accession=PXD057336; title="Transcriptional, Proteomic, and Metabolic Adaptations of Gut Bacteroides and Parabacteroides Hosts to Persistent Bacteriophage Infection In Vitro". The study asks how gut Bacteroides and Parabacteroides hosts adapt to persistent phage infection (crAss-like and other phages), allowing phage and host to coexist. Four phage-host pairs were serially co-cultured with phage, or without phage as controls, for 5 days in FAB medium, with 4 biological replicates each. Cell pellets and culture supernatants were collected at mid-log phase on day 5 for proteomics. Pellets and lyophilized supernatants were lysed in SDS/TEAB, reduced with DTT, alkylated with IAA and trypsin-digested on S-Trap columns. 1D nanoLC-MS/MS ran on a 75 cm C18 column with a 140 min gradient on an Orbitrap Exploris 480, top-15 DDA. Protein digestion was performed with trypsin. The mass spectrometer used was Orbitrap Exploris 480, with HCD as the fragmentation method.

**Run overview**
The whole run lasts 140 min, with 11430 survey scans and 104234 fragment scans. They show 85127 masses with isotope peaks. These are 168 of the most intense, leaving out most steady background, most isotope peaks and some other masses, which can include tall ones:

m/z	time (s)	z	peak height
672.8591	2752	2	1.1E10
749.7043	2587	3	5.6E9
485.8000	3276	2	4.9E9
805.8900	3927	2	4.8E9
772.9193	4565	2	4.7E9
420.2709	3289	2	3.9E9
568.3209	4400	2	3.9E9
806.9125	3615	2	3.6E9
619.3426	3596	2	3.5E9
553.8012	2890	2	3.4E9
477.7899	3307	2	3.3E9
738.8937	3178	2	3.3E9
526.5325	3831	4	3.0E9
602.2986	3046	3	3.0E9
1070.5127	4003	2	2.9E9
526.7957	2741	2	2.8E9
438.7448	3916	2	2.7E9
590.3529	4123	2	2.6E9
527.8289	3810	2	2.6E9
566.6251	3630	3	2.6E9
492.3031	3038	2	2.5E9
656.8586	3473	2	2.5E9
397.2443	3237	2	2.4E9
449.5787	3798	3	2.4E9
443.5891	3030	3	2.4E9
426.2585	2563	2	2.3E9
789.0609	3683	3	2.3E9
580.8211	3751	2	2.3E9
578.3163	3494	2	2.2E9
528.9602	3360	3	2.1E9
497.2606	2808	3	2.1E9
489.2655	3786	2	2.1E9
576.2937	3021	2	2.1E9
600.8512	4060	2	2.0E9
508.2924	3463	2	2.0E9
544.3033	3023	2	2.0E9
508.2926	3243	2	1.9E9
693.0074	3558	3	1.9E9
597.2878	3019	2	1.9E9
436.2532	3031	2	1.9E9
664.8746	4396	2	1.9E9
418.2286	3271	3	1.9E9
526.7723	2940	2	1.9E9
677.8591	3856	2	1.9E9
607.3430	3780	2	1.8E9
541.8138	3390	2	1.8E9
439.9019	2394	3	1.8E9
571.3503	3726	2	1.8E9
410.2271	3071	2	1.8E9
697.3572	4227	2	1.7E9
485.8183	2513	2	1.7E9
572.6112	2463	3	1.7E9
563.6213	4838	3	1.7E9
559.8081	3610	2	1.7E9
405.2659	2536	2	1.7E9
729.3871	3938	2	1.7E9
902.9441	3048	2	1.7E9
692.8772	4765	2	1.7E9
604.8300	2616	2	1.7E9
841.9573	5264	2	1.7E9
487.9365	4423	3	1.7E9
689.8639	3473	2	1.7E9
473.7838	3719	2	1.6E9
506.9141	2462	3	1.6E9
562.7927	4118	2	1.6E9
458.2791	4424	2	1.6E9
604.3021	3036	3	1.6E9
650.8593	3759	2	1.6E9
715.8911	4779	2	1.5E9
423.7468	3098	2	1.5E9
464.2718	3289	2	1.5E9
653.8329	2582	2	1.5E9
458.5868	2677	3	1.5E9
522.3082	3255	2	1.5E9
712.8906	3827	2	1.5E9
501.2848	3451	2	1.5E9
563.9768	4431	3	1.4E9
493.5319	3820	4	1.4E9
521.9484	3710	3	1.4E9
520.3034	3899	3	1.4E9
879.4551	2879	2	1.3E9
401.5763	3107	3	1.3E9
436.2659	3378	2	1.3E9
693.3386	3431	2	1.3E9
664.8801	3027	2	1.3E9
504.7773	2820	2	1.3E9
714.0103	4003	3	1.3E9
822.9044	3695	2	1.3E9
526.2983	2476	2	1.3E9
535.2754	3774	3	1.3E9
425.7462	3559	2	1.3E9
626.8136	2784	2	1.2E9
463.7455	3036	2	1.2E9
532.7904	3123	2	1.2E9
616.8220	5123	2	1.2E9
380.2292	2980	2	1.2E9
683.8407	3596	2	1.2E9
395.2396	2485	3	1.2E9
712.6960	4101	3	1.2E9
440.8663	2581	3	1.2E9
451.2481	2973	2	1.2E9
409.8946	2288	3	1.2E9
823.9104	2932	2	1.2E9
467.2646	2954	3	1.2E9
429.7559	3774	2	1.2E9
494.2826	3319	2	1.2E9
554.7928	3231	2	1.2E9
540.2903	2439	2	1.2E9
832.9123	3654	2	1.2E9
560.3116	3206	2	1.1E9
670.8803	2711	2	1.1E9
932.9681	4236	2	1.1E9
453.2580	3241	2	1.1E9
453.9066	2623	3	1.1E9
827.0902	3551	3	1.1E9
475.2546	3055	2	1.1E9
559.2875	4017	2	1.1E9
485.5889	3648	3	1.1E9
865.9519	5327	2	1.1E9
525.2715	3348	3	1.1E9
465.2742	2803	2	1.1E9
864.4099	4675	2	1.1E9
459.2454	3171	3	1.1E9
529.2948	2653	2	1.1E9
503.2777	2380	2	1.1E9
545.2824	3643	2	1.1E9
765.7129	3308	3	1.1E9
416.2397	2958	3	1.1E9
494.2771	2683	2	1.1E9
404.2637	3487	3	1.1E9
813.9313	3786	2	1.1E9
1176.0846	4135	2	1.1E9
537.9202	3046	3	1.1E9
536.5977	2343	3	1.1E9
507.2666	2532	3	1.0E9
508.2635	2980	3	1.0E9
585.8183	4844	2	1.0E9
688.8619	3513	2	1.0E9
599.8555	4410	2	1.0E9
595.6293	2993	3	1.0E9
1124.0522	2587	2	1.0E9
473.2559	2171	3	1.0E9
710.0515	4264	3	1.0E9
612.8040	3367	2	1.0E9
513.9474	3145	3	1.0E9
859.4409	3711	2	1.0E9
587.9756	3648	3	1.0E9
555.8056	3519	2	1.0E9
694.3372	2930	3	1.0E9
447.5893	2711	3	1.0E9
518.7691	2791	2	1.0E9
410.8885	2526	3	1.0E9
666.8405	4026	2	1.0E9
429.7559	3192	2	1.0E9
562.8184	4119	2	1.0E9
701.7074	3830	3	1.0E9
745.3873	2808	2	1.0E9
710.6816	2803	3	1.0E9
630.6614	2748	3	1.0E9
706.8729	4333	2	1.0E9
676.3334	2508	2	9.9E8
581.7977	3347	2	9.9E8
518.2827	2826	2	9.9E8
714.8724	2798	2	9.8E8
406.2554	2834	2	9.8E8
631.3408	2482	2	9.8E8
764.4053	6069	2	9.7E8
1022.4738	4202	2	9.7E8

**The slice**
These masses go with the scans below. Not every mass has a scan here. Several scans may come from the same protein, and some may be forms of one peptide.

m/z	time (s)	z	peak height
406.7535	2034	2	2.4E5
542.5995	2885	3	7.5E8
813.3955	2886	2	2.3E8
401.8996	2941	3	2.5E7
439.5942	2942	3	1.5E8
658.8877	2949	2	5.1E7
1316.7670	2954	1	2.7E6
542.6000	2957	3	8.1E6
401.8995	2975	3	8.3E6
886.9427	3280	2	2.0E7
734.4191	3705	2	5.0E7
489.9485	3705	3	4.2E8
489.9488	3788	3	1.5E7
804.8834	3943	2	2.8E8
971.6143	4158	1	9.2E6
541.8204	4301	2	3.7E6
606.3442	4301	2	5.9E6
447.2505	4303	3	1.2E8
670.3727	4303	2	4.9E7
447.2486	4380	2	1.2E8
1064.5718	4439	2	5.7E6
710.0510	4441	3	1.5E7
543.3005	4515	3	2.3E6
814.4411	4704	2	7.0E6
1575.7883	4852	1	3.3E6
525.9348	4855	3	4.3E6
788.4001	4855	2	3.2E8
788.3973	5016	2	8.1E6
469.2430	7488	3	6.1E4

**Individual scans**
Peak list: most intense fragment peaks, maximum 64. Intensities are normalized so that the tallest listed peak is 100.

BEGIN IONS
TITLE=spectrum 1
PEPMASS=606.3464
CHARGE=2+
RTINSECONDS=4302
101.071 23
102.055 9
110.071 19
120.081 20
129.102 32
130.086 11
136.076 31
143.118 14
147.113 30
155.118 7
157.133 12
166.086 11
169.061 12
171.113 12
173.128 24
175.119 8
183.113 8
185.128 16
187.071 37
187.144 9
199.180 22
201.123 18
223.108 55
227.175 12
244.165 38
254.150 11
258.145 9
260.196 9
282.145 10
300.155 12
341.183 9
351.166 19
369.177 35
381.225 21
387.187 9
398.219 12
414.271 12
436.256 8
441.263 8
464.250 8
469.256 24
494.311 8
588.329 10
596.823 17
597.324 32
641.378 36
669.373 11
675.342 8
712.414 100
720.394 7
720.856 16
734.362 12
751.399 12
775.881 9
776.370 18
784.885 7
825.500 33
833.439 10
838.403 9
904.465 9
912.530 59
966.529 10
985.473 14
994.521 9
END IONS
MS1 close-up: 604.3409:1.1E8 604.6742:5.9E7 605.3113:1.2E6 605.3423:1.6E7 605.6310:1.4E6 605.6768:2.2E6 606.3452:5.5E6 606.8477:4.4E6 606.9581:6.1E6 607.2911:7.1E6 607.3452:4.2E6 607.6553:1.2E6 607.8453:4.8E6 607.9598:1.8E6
Peptide: EGLSIAFLHPK
Estimated probability: 0.99
From: Methylmalonyl-CoA epimerase (mce, A0AB37MDU6, Bacteroides intestinalis)
Fragment assignments: 102.055 [a1]; 110.071 [immonium H]; 120.081 [immonium F]; 129.102 [y1-H2O]; 130.086 [y1-NH3]; 143.118 [int GL-CO]; 147.113 [y1]; 157.133 [int IA-CO]; 169.061 [b2-H2O]; 171.113 [int GL]; 173.128 [int LS-CO]; 183.113 [int LS-H2O]; 185.128 [int IA]; 187.071 [b2]; 201.123 [int LS]; 244.165 [y2]; 258.145 [int GLS]; 282.145 [b3-H2O]; 300.155 [b3]; 369.177 [b4-H2O]; 381.225 [y3]; 387.187 [b4]; 398.219 [int FLH]; 469.256 [int AFLH]; 494.311 [y4]; 641.378 [y5]; 712.414 [y6]; 825.500 [y7]; 912.530 [y8]

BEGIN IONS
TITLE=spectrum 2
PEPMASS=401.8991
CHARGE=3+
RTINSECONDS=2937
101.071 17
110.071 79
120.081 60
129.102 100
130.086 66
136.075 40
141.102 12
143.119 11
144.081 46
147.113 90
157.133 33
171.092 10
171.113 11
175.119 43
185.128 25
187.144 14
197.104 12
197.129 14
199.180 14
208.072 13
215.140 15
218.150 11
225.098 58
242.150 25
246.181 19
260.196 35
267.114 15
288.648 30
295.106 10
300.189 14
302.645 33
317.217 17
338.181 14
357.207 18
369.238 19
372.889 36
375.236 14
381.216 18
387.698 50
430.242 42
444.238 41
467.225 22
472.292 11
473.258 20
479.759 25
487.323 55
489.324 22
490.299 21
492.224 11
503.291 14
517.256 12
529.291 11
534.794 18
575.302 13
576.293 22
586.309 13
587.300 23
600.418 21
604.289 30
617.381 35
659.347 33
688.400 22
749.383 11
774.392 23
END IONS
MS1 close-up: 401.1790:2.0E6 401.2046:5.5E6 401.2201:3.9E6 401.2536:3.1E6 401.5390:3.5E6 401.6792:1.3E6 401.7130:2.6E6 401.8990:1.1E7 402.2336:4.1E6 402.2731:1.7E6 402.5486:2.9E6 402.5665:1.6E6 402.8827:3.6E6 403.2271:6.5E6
Peptide: SHIEHLGIAVK
Estimated probability: 0.99
From: Methylmalonyl-CoA epimerase (mce, A0AB37MDU6, Bacteroides intestinalis)
Fragment assignments: 110.071 [immonium H]; 129.102 [y1-H2O]; 130.086 [y1-NH3]; 143.119 [int LG-CO]; 147.113 [y1]; 157.133 [int IA-CO]; 171.113 [int LG]; 185.128 [int IA]; 197.104 [a2]; 225.098 [b2]; 242.150 [int GIA]; 246.181 [y2]; 300.189 [y3-NH3]; 302.645 [b5^2+]; 317.217 [y3]; 338.181 [b3]; 369.238 [y7^2+]; 372.889 [y10^3+]; 387.698 [b7^2+]; 444.238 [b8^2+]; 467.225 [b4]; 479.759 [b9^2+]; 487.323 [y5]; 490.299 [y9^2+]; 529.291 [b10^2+]; 576.293 [a5]; 604.289 [b5]; 774.392 [b7]

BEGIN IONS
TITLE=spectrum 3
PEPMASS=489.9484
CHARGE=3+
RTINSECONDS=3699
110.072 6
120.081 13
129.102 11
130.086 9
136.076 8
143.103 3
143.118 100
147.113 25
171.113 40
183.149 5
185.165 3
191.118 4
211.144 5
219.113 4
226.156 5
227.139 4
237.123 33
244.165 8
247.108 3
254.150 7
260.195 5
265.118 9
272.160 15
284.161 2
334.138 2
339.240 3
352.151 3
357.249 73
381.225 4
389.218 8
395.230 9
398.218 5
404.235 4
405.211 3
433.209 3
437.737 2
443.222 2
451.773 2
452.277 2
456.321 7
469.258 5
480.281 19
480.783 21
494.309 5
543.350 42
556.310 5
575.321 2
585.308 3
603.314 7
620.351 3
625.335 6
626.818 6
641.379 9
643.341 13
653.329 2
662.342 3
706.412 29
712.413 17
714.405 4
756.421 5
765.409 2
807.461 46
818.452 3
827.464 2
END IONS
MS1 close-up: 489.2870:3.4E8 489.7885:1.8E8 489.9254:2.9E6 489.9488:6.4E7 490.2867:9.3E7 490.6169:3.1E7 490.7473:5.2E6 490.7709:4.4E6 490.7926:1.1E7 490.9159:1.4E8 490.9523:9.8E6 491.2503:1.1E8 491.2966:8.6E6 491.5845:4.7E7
Against scan 1, this peptide measures about 256.15 Da heavier. The peaks in common include that scan's y1, y2, y3, y4, y5 and y6. Moved by the same mass: that scan's b2 to 443.222 (b5 here), b3 to 556.310 (b6 here), b4 to 643.341 (b7 here).
Peptide: KGAEGLSIAFLHPK
Estimated probability: 0.99
From: Methylmalonyl-CoA epimerase (mce, A0AB37MDU6, Bacteroides intestinalis)
Fragment assignments: 110.072 [immonium H]; 120.081 [b3-H2O^2+]; 129.102 [y1-H2O]; 130.086 [y1-NH3]; 147.113 [y1]; 191.118 [y3^2+]; 226.156 [y2-H2O]; 227.139 [y2-NH3]; 244.165 [y2]; 381.225 [y3]; 443.222 [b5]; 494.309 [y4]; 556.310 [b6]; 625.335 [b7-H2O]; 641.379 [y5]; 643.341 [b7]; 712.413 [y6]; 756.421 [b8]; 827.464 [b9]
Looks chimeric with: GLTYSVPLK [z=2] - 171.113 [b2]; 260.195 [y2]; 272.160 [b3]; 357.249 [y3]; 456.321 [y4]; 543.350 [y5]; 706.412 [y6]; 807.461 [y7]

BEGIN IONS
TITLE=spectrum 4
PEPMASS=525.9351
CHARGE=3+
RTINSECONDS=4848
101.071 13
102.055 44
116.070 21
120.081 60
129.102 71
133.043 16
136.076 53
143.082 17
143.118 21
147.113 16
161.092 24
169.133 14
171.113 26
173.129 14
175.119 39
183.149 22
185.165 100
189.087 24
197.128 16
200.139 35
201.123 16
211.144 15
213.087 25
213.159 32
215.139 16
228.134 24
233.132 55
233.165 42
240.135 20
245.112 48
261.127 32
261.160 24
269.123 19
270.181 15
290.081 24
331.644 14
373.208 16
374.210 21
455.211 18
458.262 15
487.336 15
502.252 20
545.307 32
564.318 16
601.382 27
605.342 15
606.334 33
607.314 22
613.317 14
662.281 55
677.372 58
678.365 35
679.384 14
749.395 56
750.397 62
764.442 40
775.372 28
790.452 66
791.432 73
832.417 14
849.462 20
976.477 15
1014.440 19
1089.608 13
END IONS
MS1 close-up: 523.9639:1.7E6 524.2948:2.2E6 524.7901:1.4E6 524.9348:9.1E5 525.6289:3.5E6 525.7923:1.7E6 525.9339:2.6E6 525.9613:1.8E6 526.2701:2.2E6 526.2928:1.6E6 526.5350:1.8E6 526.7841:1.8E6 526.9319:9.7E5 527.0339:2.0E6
Peptide: STLGVLTELC[Carbamidomethyl]EKPE
Estimated probability: 0.90
From: Methylmalonyl-CoA epimerase (mce, A0AB37MDU6, Bacteroides intestinalis)
Fragment assignments: 102.055 [immonium E]; 133.043 [immonium C(cam)]; 161.092 [a2]; 189.087 [b2]; 245.112 [y2]; 331.644 [y5^2+]; 373.208 [y3]; 458.262 [b5]; 502.252 [y4]; 662.281 [y5]; 775.372 [y6]
Looks chimeric with: VINLDKDSEPDIYNAIKR [z=4] - 175.119 [y1]; 213.159 [b2]; 487.336 [y4]; 601.382 [y5]; 764.442 [y6]; 1089.608 [y9]

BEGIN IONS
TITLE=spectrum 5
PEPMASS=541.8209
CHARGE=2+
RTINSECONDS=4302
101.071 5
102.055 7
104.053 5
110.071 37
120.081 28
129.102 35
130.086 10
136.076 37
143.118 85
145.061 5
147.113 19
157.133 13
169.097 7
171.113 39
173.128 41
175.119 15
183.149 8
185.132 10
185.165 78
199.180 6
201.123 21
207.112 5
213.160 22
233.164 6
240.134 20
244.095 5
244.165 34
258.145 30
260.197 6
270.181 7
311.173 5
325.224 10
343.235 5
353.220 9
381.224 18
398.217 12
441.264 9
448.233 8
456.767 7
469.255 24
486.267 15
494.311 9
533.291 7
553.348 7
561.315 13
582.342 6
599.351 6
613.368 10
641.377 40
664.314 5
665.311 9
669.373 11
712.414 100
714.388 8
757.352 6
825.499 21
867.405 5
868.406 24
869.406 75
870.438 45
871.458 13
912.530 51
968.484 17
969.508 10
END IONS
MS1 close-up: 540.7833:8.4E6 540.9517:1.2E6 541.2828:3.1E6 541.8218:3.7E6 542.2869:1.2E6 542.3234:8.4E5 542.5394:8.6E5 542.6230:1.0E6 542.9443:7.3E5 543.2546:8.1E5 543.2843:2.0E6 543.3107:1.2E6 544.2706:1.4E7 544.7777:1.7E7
Compared with scan 1, the neutral mass is about 129.05 Da lighter. The two peak together, so the shorter may have broken off the longer in the ion source. The peaks in common include that scan's y1, y2, y3, y4, y5, y6, y7 and y8.
Peptide: GLSIAFLHPK
Estimated probability: 0.99
From: Methylmalonyl-CoA epimerase (mce, A0AB37MDU6, Bacteroides intestinalis)
Fragment assignments: 110.071 [immonium H]; 120.081 [immonium F]; 129.102 [y1-H2O]; 130.086 [y1-NH3]; 143.118 [a2]; 147.113 [y1]; 171.113 [b2]; 173.128 [int LS-CO]; 201.123 [int LS]; 240.134 [b3-H2O]; 244.165 [y2]; 258.145 [b3]; 353.220 [b4-H2O]; 381.224 [y3]; 398.217 [int FLH]; 456.767 [y8^2+]; 469.255 [int AFLH]; 494.311 [y4]; 641.377 [y5]; 712.414 [y6]; 825.499 [y7]; 912.530 [y8]

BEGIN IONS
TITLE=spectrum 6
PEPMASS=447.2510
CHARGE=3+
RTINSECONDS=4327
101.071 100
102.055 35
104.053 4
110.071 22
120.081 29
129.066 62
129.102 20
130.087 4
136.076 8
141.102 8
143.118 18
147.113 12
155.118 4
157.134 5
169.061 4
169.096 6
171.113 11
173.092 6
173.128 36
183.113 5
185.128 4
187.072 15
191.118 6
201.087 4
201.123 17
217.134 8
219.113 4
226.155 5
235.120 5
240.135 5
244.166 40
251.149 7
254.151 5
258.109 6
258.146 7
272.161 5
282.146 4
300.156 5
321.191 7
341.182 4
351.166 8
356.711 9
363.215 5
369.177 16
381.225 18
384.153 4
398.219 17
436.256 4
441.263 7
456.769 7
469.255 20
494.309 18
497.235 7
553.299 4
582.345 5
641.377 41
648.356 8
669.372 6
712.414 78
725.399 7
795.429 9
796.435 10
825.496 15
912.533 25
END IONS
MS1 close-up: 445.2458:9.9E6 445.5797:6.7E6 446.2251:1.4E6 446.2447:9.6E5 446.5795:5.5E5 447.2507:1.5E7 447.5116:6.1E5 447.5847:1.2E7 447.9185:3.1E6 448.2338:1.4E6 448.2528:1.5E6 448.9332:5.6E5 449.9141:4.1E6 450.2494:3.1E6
Relative to scan 1, this peptide measures about 128.05 Da heavier. The two peak together, so the shorter may have broken off the longer in the ion source. Recurring here: scan 1's y1, y2, y3, y4, y5, y6, y7 and y8.
Peptide: GAEGLSIAFLHPK
Estimated probability: 0.99
From: Methylmalonyl-CoA epimerase (mce, A0AB37MDU6, Bacteroides intestinalis)
Fragment assignments: 101.071 [a2]; 102.055 [immonium E]; 110.071 [immonium H]; 120.081 [immonium F]; 129.066 [b2]; 129.102 [y1-H2O]; 130.087 [y1-NH3]; 143.118 [int GL-CO]; 147.113 [y1]; 157.134 [int IA-CO]; 169.061 [int EG-H2O]; 171.113 [int GL]; 173.092 [int AE-CO]; 173.128 [int LS-CO]; 183.113 [int LS-H2O]; 185.128 [int IA]; 187.072 [int EG]; 191.118 [y3^2+]; 201.087 [int AE]; 201.123 [int LS]; 219.113 [int AF]; 226.155 [y2-H2O]; 235.120 [int HP]; 240.135 [int GLS-H2O]; 244.166 [y2]; 251.149 [int LH]; 254.151 [int SIA-H2O]; 258.109 [b3]; 258.146 [int GLS]; 272.161 [int SIA]; 282.146 [int EGL-H2O]; 300.156 [int EGL]; 321.191 [y5^2+]; 356.711 [y6^2+]; 363.215 [y3-H2O]; 381.225 [y3]; 398.219 [int FLH]; 456.769 [y8^2+]; 469.255 [int AFLH]; 494.309 [y4]; 497.235 [b6-H2O]; 641.377 [y5]; 712.414 [y6]; 825.496 [y7]; 912.533 [y8]

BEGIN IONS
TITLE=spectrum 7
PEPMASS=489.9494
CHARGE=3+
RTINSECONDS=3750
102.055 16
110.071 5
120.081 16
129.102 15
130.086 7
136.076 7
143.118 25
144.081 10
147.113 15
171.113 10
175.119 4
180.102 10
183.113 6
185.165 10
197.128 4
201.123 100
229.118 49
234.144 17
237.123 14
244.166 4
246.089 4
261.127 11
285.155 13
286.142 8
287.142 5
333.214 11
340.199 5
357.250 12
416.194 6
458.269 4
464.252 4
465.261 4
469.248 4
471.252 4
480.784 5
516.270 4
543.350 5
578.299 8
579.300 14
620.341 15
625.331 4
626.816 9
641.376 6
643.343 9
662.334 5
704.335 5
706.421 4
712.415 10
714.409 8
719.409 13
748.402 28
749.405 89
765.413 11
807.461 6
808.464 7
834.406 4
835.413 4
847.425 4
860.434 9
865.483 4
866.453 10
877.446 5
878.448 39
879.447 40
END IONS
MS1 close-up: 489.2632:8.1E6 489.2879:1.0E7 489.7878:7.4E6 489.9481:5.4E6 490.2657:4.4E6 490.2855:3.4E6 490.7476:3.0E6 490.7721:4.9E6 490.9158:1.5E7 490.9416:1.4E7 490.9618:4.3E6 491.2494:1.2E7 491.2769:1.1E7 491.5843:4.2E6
Same precursor as scan 3. Recurring here: that scan's b7, y1, y2, y5 and y6.
Peptide: KGAEGLSIAFLHPK
Estimated probability: 0.90
From: Methylmalonyl-CoA epimerase (mce, A0AB37MDU6, Bacteroides intestinalis)
Fragment assignments: 102.055 [immonium E]; 110.071 [immonium H]; 120.081 [b3-H2O^2+]; 129.102 [y1-H2O]; 130.086 [y1-NH3]; 147.113 [y1]; 244.166 [y2]; 625.331 [b7-H2O]; 641.376 [y5]; 643.343 [b7]; 712.415 [y6]; 808.464 [y7-NH3]

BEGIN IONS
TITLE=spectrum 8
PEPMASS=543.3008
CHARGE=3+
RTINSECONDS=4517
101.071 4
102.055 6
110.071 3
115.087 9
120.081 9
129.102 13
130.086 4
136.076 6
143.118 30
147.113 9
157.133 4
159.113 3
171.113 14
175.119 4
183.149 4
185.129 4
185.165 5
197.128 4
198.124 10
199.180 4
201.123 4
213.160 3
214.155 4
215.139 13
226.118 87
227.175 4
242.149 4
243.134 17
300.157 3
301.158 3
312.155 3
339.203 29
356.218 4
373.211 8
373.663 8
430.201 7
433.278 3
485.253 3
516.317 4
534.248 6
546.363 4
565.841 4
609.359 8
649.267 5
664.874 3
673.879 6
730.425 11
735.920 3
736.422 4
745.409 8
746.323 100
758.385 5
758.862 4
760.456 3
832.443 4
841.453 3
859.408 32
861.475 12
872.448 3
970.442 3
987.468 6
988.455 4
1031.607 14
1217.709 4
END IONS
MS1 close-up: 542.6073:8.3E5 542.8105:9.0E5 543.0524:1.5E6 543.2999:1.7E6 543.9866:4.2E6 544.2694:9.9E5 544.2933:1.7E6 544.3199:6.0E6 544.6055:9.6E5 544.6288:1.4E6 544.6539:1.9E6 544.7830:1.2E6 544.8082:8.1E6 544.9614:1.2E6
Peptide: IELLEPTSPESTIAK
Estimated probability: 0.90
From: Methylmalonyl-CoA epimerase (mce, A0AB37MDU6, Bacteroides intestinalis)
Fragment assignments: 102.055 [immonium E]; 129.102 [y1-H2O]; 130.086 [y1-NH3]; 147.113 [y1]; 201.123 [y2-NH3]; 215.139 [a2]; 243.134 [b2]; 356.218 [b3]; 373.211 [y7^2+]; 745.409 [y7]; 832.443 [y8]
Looks chimeric with: AVLESVGITDVLAKSK [z=3] - 171.113 [b2]; 433.278 [y4]; 546.363 [y5]; 760.456 [y7]; 1031.607 [y10]; 1217.709 [y12]

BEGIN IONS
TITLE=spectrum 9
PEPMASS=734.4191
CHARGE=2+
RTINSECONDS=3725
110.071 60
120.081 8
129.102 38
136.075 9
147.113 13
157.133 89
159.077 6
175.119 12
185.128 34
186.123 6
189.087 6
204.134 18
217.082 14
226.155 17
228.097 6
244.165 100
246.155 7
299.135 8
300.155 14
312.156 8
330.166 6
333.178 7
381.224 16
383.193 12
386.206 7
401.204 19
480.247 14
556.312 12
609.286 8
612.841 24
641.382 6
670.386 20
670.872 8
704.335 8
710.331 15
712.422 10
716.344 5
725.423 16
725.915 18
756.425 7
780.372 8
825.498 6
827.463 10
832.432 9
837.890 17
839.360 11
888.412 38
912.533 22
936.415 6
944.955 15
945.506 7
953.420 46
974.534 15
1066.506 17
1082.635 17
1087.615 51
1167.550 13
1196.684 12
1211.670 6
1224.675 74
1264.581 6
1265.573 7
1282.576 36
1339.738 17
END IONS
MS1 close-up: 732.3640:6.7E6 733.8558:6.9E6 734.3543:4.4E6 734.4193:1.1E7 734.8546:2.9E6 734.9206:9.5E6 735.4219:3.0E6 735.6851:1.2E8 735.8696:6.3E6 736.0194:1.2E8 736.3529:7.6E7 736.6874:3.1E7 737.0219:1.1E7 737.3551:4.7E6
Same neutral mass as scan 3, in a different charge state and at about the same time. Recurring here: that scan's b6, b8, b9, y1, y2, y3, y5 and y6.
Peptide: KGAEGLSIAFLHPK
Estimated probability: 0.99
From: Methylmalonyl-CoA epimerase (mce, A0AB37MDU6, Bacteroides intestinalis)
Fragment assignments: 110.071 [immonium H]; 120.081 [immonium F]; 129.102 [y1-H2O]; 147.113 [y1]; 186.123 [b2]; 226.155 [y2-H2O]; 244.165 [y2]; 381.224 [y3]; 386.206 [b4]; 556.312 [b6]; 612.841 [b12^2+]; 641.382 [y5]; 712.422 [y6]; 725.423 [parent-H2O^2+]; 756.425 [b8]; 825.498 [y7]; 827.463 [b9]; 912.533 [y8]; 974.534 [b10]; 1082.635 [y10]; 1087.615 [b11]; 1196.684 [a12]; 1211.670 [y11]; 1224.675 [b12]; 1339.738 [y13]
Looks chimeric with: AIDTLNETEFEGK [z=2] - 185.128 [b2]; 204.134 [y2]; 300.155 [b3]; 333.178 [y3]; 401.204 [b4]; 480.247 [y4]; 609.286 [y5]; 953.420 [y8]; 1066.506 [y9]; 1167.550 [y10]; 1282.576 [y11]

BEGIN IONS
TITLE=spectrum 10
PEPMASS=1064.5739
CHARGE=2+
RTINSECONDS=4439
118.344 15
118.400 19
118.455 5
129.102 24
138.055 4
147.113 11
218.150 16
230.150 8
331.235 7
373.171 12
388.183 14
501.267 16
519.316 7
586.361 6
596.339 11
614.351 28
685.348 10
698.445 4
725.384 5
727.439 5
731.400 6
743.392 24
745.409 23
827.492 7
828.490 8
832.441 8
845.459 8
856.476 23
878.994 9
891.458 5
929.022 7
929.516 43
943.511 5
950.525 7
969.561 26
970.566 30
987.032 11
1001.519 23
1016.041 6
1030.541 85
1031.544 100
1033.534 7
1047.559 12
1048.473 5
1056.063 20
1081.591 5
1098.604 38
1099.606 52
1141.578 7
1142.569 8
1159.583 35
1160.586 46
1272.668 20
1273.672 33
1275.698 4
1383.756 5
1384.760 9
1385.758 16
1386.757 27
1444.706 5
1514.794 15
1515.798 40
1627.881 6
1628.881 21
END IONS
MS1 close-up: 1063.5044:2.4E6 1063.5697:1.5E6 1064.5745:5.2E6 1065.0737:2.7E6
Compared with scan 8, this peptide measures about 500.25 Da heavier. Shared peaks include scan 8's y1, y7 and y8. Moved by the same mass: scan 8's b2 to 743.392 (b7 here), b3 to 856.476 (b8 here).
Peptide: VGDTKIELLEPTSPESTIAK
Estimated probability: 0.99
From: Methylmalonyl-CoA epimerase (mce, A0AB37MDU6, Bacteroides intestinalis)
Fragment assignments: 129.102 [a2]; 147.113 [y1]; 218.150 [y2]; 230.150 [int TK]; 331.235 [y3]; 373.171 [b4]; 501.267 [b5]; 519.316 [y5]; 596.339 [b6-H2O]; 614.351 [b6]; 725.384 [b7-H2O]; 743.392 [b7]; 745.409 [y7]; 832.441 [y8]; 856.476 [b8]; 929.022 [y17^2+]; 969.561 [b9]; 970.566 [b9 13C]; 1030.541 [y10]; 1031.544 [y10 13C]; 1056.063 [parent-NH3^2+]; 1098.604 [b10]; 1141.578 [y11-H2O]; 1159.583 [y11]; 1160.586 [y11 13C]; 1272.668 [y12]; 1385.758 [y13]; 1514.794 [y14]; 1627.881 [y15]

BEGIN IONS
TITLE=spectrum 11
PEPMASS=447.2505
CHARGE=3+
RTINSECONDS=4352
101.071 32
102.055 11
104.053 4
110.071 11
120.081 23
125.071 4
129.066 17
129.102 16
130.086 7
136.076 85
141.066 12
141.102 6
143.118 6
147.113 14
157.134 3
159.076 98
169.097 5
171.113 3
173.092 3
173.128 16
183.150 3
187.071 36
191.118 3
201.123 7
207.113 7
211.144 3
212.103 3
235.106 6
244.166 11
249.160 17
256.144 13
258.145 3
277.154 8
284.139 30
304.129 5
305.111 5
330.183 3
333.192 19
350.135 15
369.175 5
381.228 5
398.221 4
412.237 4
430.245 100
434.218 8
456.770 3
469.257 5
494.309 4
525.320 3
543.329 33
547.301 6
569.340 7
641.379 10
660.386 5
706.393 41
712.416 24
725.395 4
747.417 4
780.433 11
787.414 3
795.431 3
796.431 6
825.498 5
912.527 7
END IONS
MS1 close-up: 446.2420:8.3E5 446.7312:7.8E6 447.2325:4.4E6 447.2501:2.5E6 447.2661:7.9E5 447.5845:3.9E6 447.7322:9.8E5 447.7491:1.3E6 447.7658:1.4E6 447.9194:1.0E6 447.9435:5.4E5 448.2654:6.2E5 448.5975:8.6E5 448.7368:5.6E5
Same precursor as scan 6 and at about the same time. The peaks in common include scan 6's y3, y3^2+, y4, y5, y6, y7, y8 and y8^2+.
Peptide: GAEGLSIAFLHPK
Estimated probability: 0.99
From: Methylmalonyl-CoA epimerase (mce, A0AB37MDU6, Bacteroides intestinalis)
Fragment assignments: 101.071 [a2]; 102.055 [immonium E]; 110.071 [immonium H]; 120.081 [immonium F]; 129.066 [b2]; 129.102 [y1-H2O]; 130.086 [y1-NH3]; 147.113 [y1]; 191.118 [y3^2+]; 244.166 [y2]; 258.145 [int GLS]; 381.228 [y3]; 398.221 [int FLH]; 456.770 [y8^2+]; 469.257 [int AFLH]; 494.309 [y4]; 641.379 [y5]; 712.416 [y6]; 825.498 [y7]; 912.527 [y8]
Looks chimeric with: DAYLPWK [z=2] - 187.071 [b2]; 333.192 [y2]; 350.135 [b3]; 430.245 [y3]; 543.329 [y4]; 706.393 [y5]

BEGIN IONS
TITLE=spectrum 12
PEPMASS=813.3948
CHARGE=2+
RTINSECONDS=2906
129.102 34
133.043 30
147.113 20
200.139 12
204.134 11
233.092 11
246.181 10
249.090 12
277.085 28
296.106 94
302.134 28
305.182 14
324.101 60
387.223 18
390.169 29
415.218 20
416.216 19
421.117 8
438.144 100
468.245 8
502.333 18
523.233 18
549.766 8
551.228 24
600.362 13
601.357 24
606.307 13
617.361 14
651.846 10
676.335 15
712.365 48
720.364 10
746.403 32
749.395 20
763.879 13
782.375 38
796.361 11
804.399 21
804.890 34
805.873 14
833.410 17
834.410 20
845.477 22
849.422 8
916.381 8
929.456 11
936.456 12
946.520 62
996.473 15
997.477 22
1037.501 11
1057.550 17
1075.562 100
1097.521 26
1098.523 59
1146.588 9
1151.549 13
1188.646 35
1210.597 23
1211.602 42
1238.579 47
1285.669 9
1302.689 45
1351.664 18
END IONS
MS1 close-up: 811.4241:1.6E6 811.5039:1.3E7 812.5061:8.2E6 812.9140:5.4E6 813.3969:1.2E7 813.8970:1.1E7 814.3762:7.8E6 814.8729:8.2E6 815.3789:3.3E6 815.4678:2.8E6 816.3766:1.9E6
Peptide: C[Carbamidomethyl]YNIETVEDQKVK
Estimated probability: 0.99
From: Methylmalonyl-CoA epimerase (mce, A0AB37MDU6, Bacteroides intestinalis)
Fragment assignments: 129.102 [y1-H2O]; 133.043 [a1]; 147.113 [y1]; 246.181 [y2]; 296.106 [a2]; 324.101 [b2]; 421.117 [b3-NH3]; 438.144 [b3]; 502.333 [y4]; 523.233 [a4]; 551.228 [b4]; 617.361 [y5]; 651.846 [y11^2+]; 746.403 [y6]; 845.477 [y7]; 946.520 [y8]; 1057.550 [y9-H2O]; 1075.562 [y9]; 1188.646 [y10]; 1285.669 [y11-NH3]; 1302.689 [y11]
Looks chimeric with: M[Oxidation]EISNTSHPFYTGK [z=2] - 204.134 [y2]; 277.085 [b2]; 305.182 [y3]; 390.169 [b3]; 468.245 [y4]; 712.365 [y6]; 849.422 [y7]; 916.381 [b8]; 936.456 [y8]; 1037.501 [y9]; 1151.549 [y10]; 1238.579 [y11]; 1351.664 [y12]

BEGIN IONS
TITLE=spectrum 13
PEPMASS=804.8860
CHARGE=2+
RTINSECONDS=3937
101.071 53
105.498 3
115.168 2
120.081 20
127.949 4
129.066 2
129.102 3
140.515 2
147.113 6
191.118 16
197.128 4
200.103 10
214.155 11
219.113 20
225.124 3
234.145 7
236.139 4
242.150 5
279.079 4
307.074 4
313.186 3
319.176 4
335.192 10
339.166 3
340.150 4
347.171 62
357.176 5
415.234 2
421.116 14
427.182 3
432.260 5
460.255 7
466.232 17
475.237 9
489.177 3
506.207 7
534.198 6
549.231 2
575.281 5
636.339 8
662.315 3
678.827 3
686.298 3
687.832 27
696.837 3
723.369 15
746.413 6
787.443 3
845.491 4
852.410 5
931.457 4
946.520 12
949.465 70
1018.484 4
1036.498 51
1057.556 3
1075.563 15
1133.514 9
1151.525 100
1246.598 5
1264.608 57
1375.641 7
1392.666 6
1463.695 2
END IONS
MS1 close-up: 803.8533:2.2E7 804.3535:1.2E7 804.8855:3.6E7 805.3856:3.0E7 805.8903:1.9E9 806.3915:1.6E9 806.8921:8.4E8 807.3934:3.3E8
Peptide: C[Pyro-carbamidomethyl]YNIETVEDQKVK
Estimated probability: 0.40
Also possible: anything else (prob. 0.60)
From: Methylmalonyl-CoA epimerase (mce, A0AB37MDU6, Bacteroides intestinalis), if the peptide is right
Fragment assignments: 101.071 [immonium Q]; 129.102 [y1-H2O]; 147.113 [y1]; 279.079 [a2]; 307.074 [b2]; 421.116 [b3]; 506.207 [a4]; 534.198 [b4]; 946.520 [y8]; 1057.556 [y9-H2O]; 1075.563 [y9]

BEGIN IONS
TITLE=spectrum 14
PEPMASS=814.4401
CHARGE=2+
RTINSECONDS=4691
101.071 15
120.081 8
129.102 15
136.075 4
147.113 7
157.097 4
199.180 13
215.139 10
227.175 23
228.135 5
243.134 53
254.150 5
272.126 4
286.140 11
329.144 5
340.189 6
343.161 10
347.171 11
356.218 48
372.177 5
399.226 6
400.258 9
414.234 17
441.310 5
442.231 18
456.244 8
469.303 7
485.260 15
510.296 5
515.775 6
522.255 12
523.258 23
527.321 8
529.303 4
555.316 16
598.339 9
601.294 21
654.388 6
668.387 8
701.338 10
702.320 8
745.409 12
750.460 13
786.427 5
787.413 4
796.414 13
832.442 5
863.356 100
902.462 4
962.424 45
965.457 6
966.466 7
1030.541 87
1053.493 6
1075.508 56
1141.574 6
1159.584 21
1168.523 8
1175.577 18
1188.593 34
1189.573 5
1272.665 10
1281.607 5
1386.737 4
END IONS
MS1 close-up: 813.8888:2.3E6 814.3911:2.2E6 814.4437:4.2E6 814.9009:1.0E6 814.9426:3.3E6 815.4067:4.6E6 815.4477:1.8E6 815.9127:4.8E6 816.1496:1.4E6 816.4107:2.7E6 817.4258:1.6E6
Same neutral mass as scan 8, at another charge, but 3 min later. Shared peaks include scan 8's b2, b3, y1, y7 and y8.
Peptide: IELLEPTSPESTIAK
Estimated probability: 0.99
From: Methylmalonyl-CoA epimerase (mce, A0AB37MDU6, Bacteroides intestinalis)
Fragment assignments: 129.102 [y1-H2O]; 147.113 [y1]; 215.139 [a2]; 243.134 [b2]; 286.140 [int PTS]; 340.189 [int LEP]; 356.218 [b3]; 441.310 [a4]; 469.303 [b4]; 485.260 [int ELLE]; 515.775 [y10^2+]; 598.339 [b5]; 745.409 [y7]; 832.442 [y8]; 1030.541 [y10]; 1141.574 [y11-H2O]; 1159.584 [y11]; 1272.665 [y12]

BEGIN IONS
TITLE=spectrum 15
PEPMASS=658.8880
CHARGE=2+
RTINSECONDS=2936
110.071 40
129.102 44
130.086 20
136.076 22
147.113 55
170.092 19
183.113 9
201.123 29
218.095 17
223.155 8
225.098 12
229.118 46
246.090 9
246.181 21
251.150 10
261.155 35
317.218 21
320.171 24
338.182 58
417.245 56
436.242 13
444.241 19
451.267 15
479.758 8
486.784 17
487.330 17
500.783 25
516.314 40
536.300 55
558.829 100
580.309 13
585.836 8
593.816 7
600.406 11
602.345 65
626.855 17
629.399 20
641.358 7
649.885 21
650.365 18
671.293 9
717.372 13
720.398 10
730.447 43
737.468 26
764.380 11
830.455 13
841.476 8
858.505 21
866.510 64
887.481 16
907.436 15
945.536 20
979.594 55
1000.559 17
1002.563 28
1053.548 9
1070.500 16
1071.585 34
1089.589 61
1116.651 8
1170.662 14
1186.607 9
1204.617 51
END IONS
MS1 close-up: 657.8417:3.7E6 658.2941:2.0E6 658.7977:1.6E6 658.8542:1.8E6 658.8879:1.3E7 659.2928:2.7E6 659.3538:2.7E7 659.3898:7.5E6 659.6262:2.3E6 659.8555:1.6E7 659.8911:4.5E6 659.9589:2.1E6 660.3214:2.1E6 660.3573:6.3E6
Against scan 2, the neutral mass is about 113.09 Da heavier. Shared peaks include scan 2's y1, y2 and y3. Moved by the same mass: that scan's b2 to 338.182 (b3 here), b3 to 451.267 (b4 here), b4 to 580.309 (b5 here), b5 to 717.372 (b6 here), b7 to 887.481 (b8 here).
Peptide: ISHIEHLGIAVK
Estimated probability: 0.99
From: Methylmalonyl-CoA epimerase (mce, A0AB37MDU6, Bacteroides intestinalis)
Fragment assignments: 110.071 [immonium H]; 129.102 [y1-H2O]; 130.086 [y1-NH3]; 147.113 [y1]; 183.113 [b2-H2O]; 201.123 [b2]; 223.155 [int HI-CO]; 225.098 [int SH]; 246.181 [y2]; 251.150 [int HI]; 317.218 [y3]; 320.171 [b3-H2O]; 338.182 [b3]; 444.241 [b8^2+]; 451.267 [b4]; 500.783 [b9^2+]; 536.300 [b10^2+]; 558.829 [y10^2+]; 580.309 [b5]; 585.836 [b11^2+]; 600.406 [y6]; 602.345 [y11^2+]; 649.885 [parent-H2O^2+]; 717.372 [b6]; 737.468 [y7]; 830.455 [b7]; 866.510 [y8]; 887.481 [b8]; 979.594 [y9]; 1000.559 [b9]; 1071.585 [b10]; 1116.651 [y10]; 1170.662 [b11]
Looks chimeric with: IDSGSQTIVGVNK [z=2] - 229.118 [b2]; 261.155 [y2]; 417.245 [y4]; 516.314 [y5]; 629.399 [y6]; 730.447 [y7]; 858.505 [y8]; 945.536 [y9]; 1002.563 [y10]; 1089.589 [y11]; 1204.617 [y12]

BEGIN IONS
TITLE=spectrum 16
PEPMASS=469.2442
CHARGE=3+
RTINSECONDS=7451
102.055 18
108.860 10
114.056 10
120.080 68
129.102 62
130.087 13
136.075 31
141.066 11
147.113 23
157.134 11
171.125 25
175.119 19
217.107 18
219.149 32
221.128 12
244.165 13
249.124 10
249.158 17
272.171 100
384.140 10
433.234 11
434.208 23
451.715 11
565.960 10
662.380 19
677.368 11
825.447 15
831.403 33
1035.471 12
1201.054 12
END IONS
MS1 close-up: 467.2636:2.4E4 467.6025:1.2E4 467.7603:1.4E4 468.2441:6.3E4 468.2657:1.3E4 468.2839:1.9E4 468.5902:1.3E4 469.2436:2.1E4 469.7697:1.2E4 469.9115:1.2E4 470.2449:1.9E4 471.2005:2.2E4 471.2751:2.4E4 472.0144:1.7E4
Peptide: not identified

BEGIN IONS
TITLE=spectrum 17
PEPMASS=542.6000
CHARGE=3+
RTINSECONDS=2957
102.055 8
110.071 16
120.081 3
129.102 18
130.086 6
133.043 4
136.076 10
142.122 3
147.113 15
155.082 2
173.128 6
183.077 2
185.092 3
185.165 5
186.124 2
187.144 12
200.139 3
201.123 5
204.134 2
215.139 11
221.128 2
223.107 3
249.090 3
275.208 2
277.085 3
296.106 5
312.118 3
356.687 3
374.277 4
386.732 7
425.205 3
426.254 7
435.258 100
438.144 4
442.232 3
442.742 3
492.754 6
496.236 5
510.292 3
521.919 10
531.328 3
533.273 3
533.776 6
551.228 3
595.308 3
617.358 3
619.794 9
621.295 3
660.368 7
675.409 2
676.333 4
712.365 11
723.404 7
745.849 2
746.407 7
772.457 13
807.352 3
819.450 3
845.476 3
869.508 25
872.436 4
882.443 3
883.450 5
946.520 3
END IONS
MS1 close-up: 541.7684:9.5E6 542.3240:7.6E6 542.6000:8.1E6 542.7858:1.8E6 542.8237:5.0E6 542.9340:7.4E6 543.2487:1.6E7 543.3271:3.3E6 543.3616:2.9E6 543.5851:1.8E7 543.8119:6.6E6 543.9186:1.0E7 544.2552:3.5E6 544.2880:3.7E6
Same neutral mass as scan 12, at another charge. The peaks in common include scan 12's b3, b4, y1, y5, y6, y7 and y8.
Peptide: C[Carbamidomethyl]YNIETVEDQKVK
Estimated probability: 0.90
From: Methylmalonyl-CoA epimerase (mce, A0AB37MDU6, Bacteroides intestinalis)
Fragment assignments: 102.055 [immonium E]; 129.102 [y1-H2O]; 130.086 [y1-NH3]; 133.043 [a1]; 136.076 [immonium Y]; 147.113 [y1]; 296.106 [a2]; 374.277 [y3]; 438.144 [b3]; 551.228 [b4]; 617.358 [y5]; 746.407 [y6]; 845.476 [y7]; 946.520 [y8]

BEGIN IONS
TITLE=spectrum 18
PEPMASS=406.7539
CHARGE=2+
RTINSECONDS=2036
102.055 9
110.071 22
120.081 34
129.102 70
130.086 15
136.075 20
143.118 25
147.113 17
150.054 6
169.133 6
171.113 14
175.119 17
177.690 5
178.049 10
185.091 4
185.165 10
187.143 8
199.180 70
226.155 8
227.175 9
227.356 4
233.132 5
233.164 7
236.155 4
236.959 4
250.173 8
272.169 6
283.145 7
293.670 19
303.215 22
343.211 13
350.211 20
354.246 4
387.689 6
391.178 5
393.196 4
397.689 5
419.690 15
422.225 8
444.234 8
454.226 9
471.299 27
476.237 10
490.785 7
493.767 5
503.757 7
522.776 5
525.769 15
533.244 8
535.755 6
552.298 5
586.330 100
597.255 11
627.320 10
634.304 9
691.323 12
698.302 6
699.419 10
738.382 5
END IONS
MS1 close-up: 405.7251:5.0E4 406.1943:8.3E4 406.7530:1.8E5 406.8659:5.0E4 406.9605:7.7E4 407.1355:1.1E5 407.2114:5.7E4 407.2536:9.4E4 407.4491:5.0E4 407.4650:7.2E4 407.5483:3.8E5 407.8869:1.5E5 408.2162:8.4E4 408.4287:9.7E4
Peptide: LIDKAPR
Estimated probability: 0.98
From: Methylmalonyl-CoA epimerase (mce, A0AB37MDU6, Bacteroides intestinalis)
Fragment assignments: 175.119 [y1]; 199.180 [a2]; 227.175 [b2]; 236.155 [y4^2+]; 272.169 [y2]; 293.670 [y5^2+]; 343.211 [y3]; 350.211 [y6^2+]; 471.299 [y4]; 586.330 [y5]; 699.419 [y6]

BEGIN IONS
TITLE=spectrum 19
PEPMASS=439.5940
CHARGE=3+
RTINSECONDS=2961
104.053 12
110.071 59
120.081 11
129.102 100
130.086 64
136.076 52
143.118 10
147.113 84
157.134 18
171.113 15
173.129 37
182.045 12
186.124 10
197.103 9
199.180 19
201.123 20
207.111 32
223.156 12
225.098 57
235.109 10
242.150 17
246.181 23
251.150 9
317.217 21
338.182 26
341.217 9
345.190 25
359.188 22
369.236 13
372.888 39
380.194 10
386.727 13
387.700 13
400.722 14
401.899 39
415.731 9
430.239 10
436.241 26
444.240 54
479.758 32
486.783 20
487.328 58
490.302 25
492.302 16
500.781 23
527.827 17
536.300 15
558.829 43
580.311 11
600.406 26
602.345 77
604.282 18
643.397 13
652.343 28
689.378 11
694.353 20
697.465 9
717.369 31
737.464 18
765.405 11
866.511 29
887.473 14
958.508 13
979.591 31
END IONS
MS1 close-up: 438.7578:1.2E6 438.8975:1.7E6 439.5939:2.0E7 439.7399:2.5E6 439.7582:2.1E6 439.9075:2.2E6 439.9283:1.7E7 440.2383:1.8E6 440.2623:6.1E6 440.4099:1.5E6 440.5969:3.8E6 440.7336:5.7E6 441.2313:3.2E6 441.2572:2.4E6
The same neutral mass as scan 15, in a different charge state and at about the same time. Recurring here: scan 15's y2, y3, y6, y7, y8, y9, y10^2+ and y11^2+.
Peptide: ISHIEHLGIAVK
Estimated probability: 0.99
From: Methylmalonyl-CoA epimerase (mce, A0AB37MDU6, Bacteroides intestinalis)
Fragment assignments: 110.071 [immonium H]; 129.102 [y1-H2O]; 130.086 [y1-NH3]; 143.118 [int LG-CO]; 147.113 [y1]; 171.113 [int LG]; 173.129 [a2]; 197.103 [int SH-CO]; 201.123 [b2]; 223.156 [int HI-CO]; 225.098 [int SH]; 242.150 [int GIA]; 246.181 [y2]; 251.150 [int HI]; 317.217 [y3]; 338.182 [b3]; 341.217 [int GIAV]; 359.188 [b6^2+]; 369.236 [y7^2+]; 372.888 [y10^3+]; 380.194 [int HIE]; 401.899 [y11^3+]; 415.731 [b7^2+]; 444.240 [b8^2+]; 487.328 [y5]; 490.302 [y9^2+]; 500.781 [b9^2+]; 536.300 [b10^2+]; 558.829 [y10^2+]; 580.311 [b5]; 600.406 [y6]; 602.345 [y11^2+]; 717.369 [b6]; 737.464 [y7]; 866.511 [y8]; 887.473 [b8]; 979.591 [y9]

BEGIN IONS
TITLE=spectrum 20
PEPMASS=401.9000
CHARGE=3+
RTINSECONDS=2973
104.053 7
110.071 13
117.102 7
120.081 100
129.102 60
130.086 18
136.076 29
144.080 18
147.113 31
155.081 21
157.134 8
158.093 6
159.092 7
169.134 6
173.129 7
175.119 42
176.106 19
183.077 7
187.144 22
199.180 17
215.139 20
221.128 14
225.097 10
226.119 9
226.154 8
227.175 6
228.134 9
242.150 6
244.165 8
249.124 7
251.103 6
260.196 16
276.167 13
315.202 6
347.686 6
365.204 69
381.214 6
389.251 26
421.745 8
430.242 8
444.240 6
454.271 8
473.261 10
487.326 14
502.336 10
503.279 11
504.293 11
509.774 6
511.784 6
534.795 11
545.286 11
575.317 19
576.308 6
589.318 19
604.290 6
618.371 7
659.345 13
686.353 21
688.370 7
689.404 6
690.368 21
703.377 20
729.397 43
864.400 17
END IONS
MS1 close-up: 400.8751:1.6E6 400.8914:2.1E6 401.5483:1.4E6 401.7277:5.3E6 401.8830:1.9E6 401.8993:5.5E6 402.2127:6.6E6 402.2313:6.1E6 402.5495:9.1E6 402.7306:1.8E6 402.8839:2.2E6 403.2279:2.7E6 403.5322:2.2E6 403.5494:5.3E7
Same precursor as scan 2. Shared peaks include scan 2's b2, b5, b8^2+, y1 and y5.
Peptide: SHIEHLGIAVK
Estimated probability: 0.60
Also possible: FTLIPQNSKR (prob. 0.20); anything else (prob. 0.20)
From: Methylmalonyl-CoA epimerase (mce, A0AB37MDU6, Bacteroides intestinalis), if the peptide is right
Fragment assignments, taking the likeliest candidate: 110.071 [immonium H]; 129.102 [y1-H2O]; 130.086 [y1-NH3]; 147.113 [y1]; 225.097 [b2]; 244.165 [y5^2+]; 444.240 [b8^2+]; 487.326 [y5]; 604.290 [b5]

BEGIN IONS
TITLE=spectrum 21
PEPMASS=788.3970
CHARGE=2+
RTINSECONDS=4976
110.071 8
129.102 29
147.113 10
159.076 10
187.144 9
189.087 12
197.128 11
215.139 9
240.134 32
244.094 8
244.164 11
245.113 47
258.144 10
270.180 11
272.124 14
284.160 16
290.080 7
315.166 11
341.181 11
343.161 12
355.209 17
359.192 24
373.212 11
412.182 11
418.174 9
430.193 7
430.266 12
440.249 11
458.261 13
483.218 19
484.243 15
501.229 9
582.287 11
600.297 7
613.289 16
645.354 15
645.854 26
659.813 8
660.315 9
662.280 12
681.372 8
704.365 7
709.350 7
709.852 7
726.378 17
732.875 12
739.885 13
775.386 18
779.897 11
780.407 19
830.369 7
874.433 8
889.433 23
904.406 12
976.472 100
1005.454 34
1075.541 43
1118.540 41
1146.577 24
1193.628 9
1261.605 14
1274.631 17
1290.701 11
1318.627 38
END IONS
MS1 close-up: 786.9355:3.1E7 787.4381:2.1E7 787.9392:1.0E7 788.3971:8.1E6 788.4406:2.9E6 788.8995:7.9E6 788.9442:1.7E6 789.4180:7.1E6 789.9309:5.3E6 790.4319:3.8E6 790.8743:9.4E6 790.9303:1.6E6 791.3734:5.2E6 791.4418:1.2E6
The same neutral mass as scan 4, at another charge, but 2 min later. Shared peaks include that scan's b2, b5, y2 and y5.
Peptide: STLGVLTELC[Carbamidomethyl]EKPE
Estimated probability: 0.99
From: Methylmalonyl-CoA epimerase (mce, A0AB37MDU6, Bacteroides intestinalis)
Fragment assignments: 189.087 [b2]; 245.113 [y2]; 270.180 [int LGV]; 284.160 [b3-H2O]; 341.181 [b4-H2O]; 359.192 [b4]; 418.174 [int C[Carbamidomethyl]EK]; 430.266 [a5]; 440.249 [b5-H2O]; 458.261 [b5]; 484.243 [y4-H2O]; 600.297 [y10-H2O^2+]; 662.280 [y5]; 904.406 [y7]; 1005.454 [y8]; 1118.540 [y9]; 1274.631 [y11]

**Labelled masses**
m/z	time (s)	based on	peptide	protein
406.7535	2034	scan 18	LIDKAPR	mce
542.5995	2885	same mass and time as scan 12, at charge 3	C[Carbamidomethyl]YNIETVEDQKVK	mce
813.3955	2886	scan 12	C[Carbamidomethyl]YNIETVEDQKVK	mce
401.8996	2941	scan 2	SHIEHLGIAVK	mce
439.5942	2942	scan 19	ISHIEHLGIAVK	mce
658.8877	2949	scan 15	ISHIEHLGIAVK	mce
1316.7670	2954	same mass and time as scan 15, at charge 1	ISHIEHLGIAVK	mce
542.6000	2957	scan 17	C[Carbamidomethyl]YNIETVEDQKVK	mce
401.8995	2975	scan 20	SHIEHLGIAVK (uncertain)	mce, if the peptide is right
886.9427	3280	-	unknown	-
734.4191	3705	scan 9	KGAEGLSIAFLHPK	mce
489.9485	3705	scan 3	KGAEGLSIAFLHPK	mce
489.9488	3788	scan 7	KGAEGLSIAFLHPK	mce
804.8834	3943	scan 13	C[Pyro-carbamidomethyl]YNIETVEDQKVK (only a guess)	mce, if the peptide is right
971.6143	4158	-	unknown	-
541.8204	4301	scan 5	GLSIAFLHPK	mce
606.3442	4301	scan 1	EGLSIAFLHPK	mce
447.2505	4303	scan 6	GAEGLSIAFLHPK	mce
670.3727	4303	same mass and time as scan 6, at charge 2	GAEGLSIAFLHPK	mce
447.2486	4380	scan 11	GAEGLSIAFLHPK	mce
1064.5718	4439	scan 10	VGDTKIELLEPTSPESTIAK	mce
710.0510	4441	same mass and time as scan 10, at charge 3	VGDTKIELLEPTSPESTIAK	mce
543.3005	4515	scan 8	IELLEPTSPESTIAK	mce
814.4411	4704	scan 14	IELLEPTSPESTIAK	mce
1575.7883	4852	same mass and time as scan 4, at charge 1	STLGVLTELC[Carbamidomethyl]EKPE	mce
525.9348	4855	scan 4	STLGVLTELC[Carbamidomethyl]EKPE	mce
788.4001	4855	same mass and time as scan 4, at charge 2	STLGVLTELC[Carbamidomethyl]EKPE	mce
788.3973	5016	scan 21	STLGVLTELC[Carbamidomethyl]EKPE	mce
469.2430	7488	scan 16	unknown	-

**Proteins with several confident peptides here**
- Scans 1, 2, 3, 4, 5, 6, 7, 8, 9, 10, 11, 12, 14, 15, 17, 18, 19 and 21: 11 peptides of Methylmalonyl-CoA epimerase (mce, A0AB37MDU6, Bacteroides intestinalis). These scans cover residues 3-14, 31-43, 49-68 and 102-136 of its 136 residues. Scans 13 and 20 may belong here too.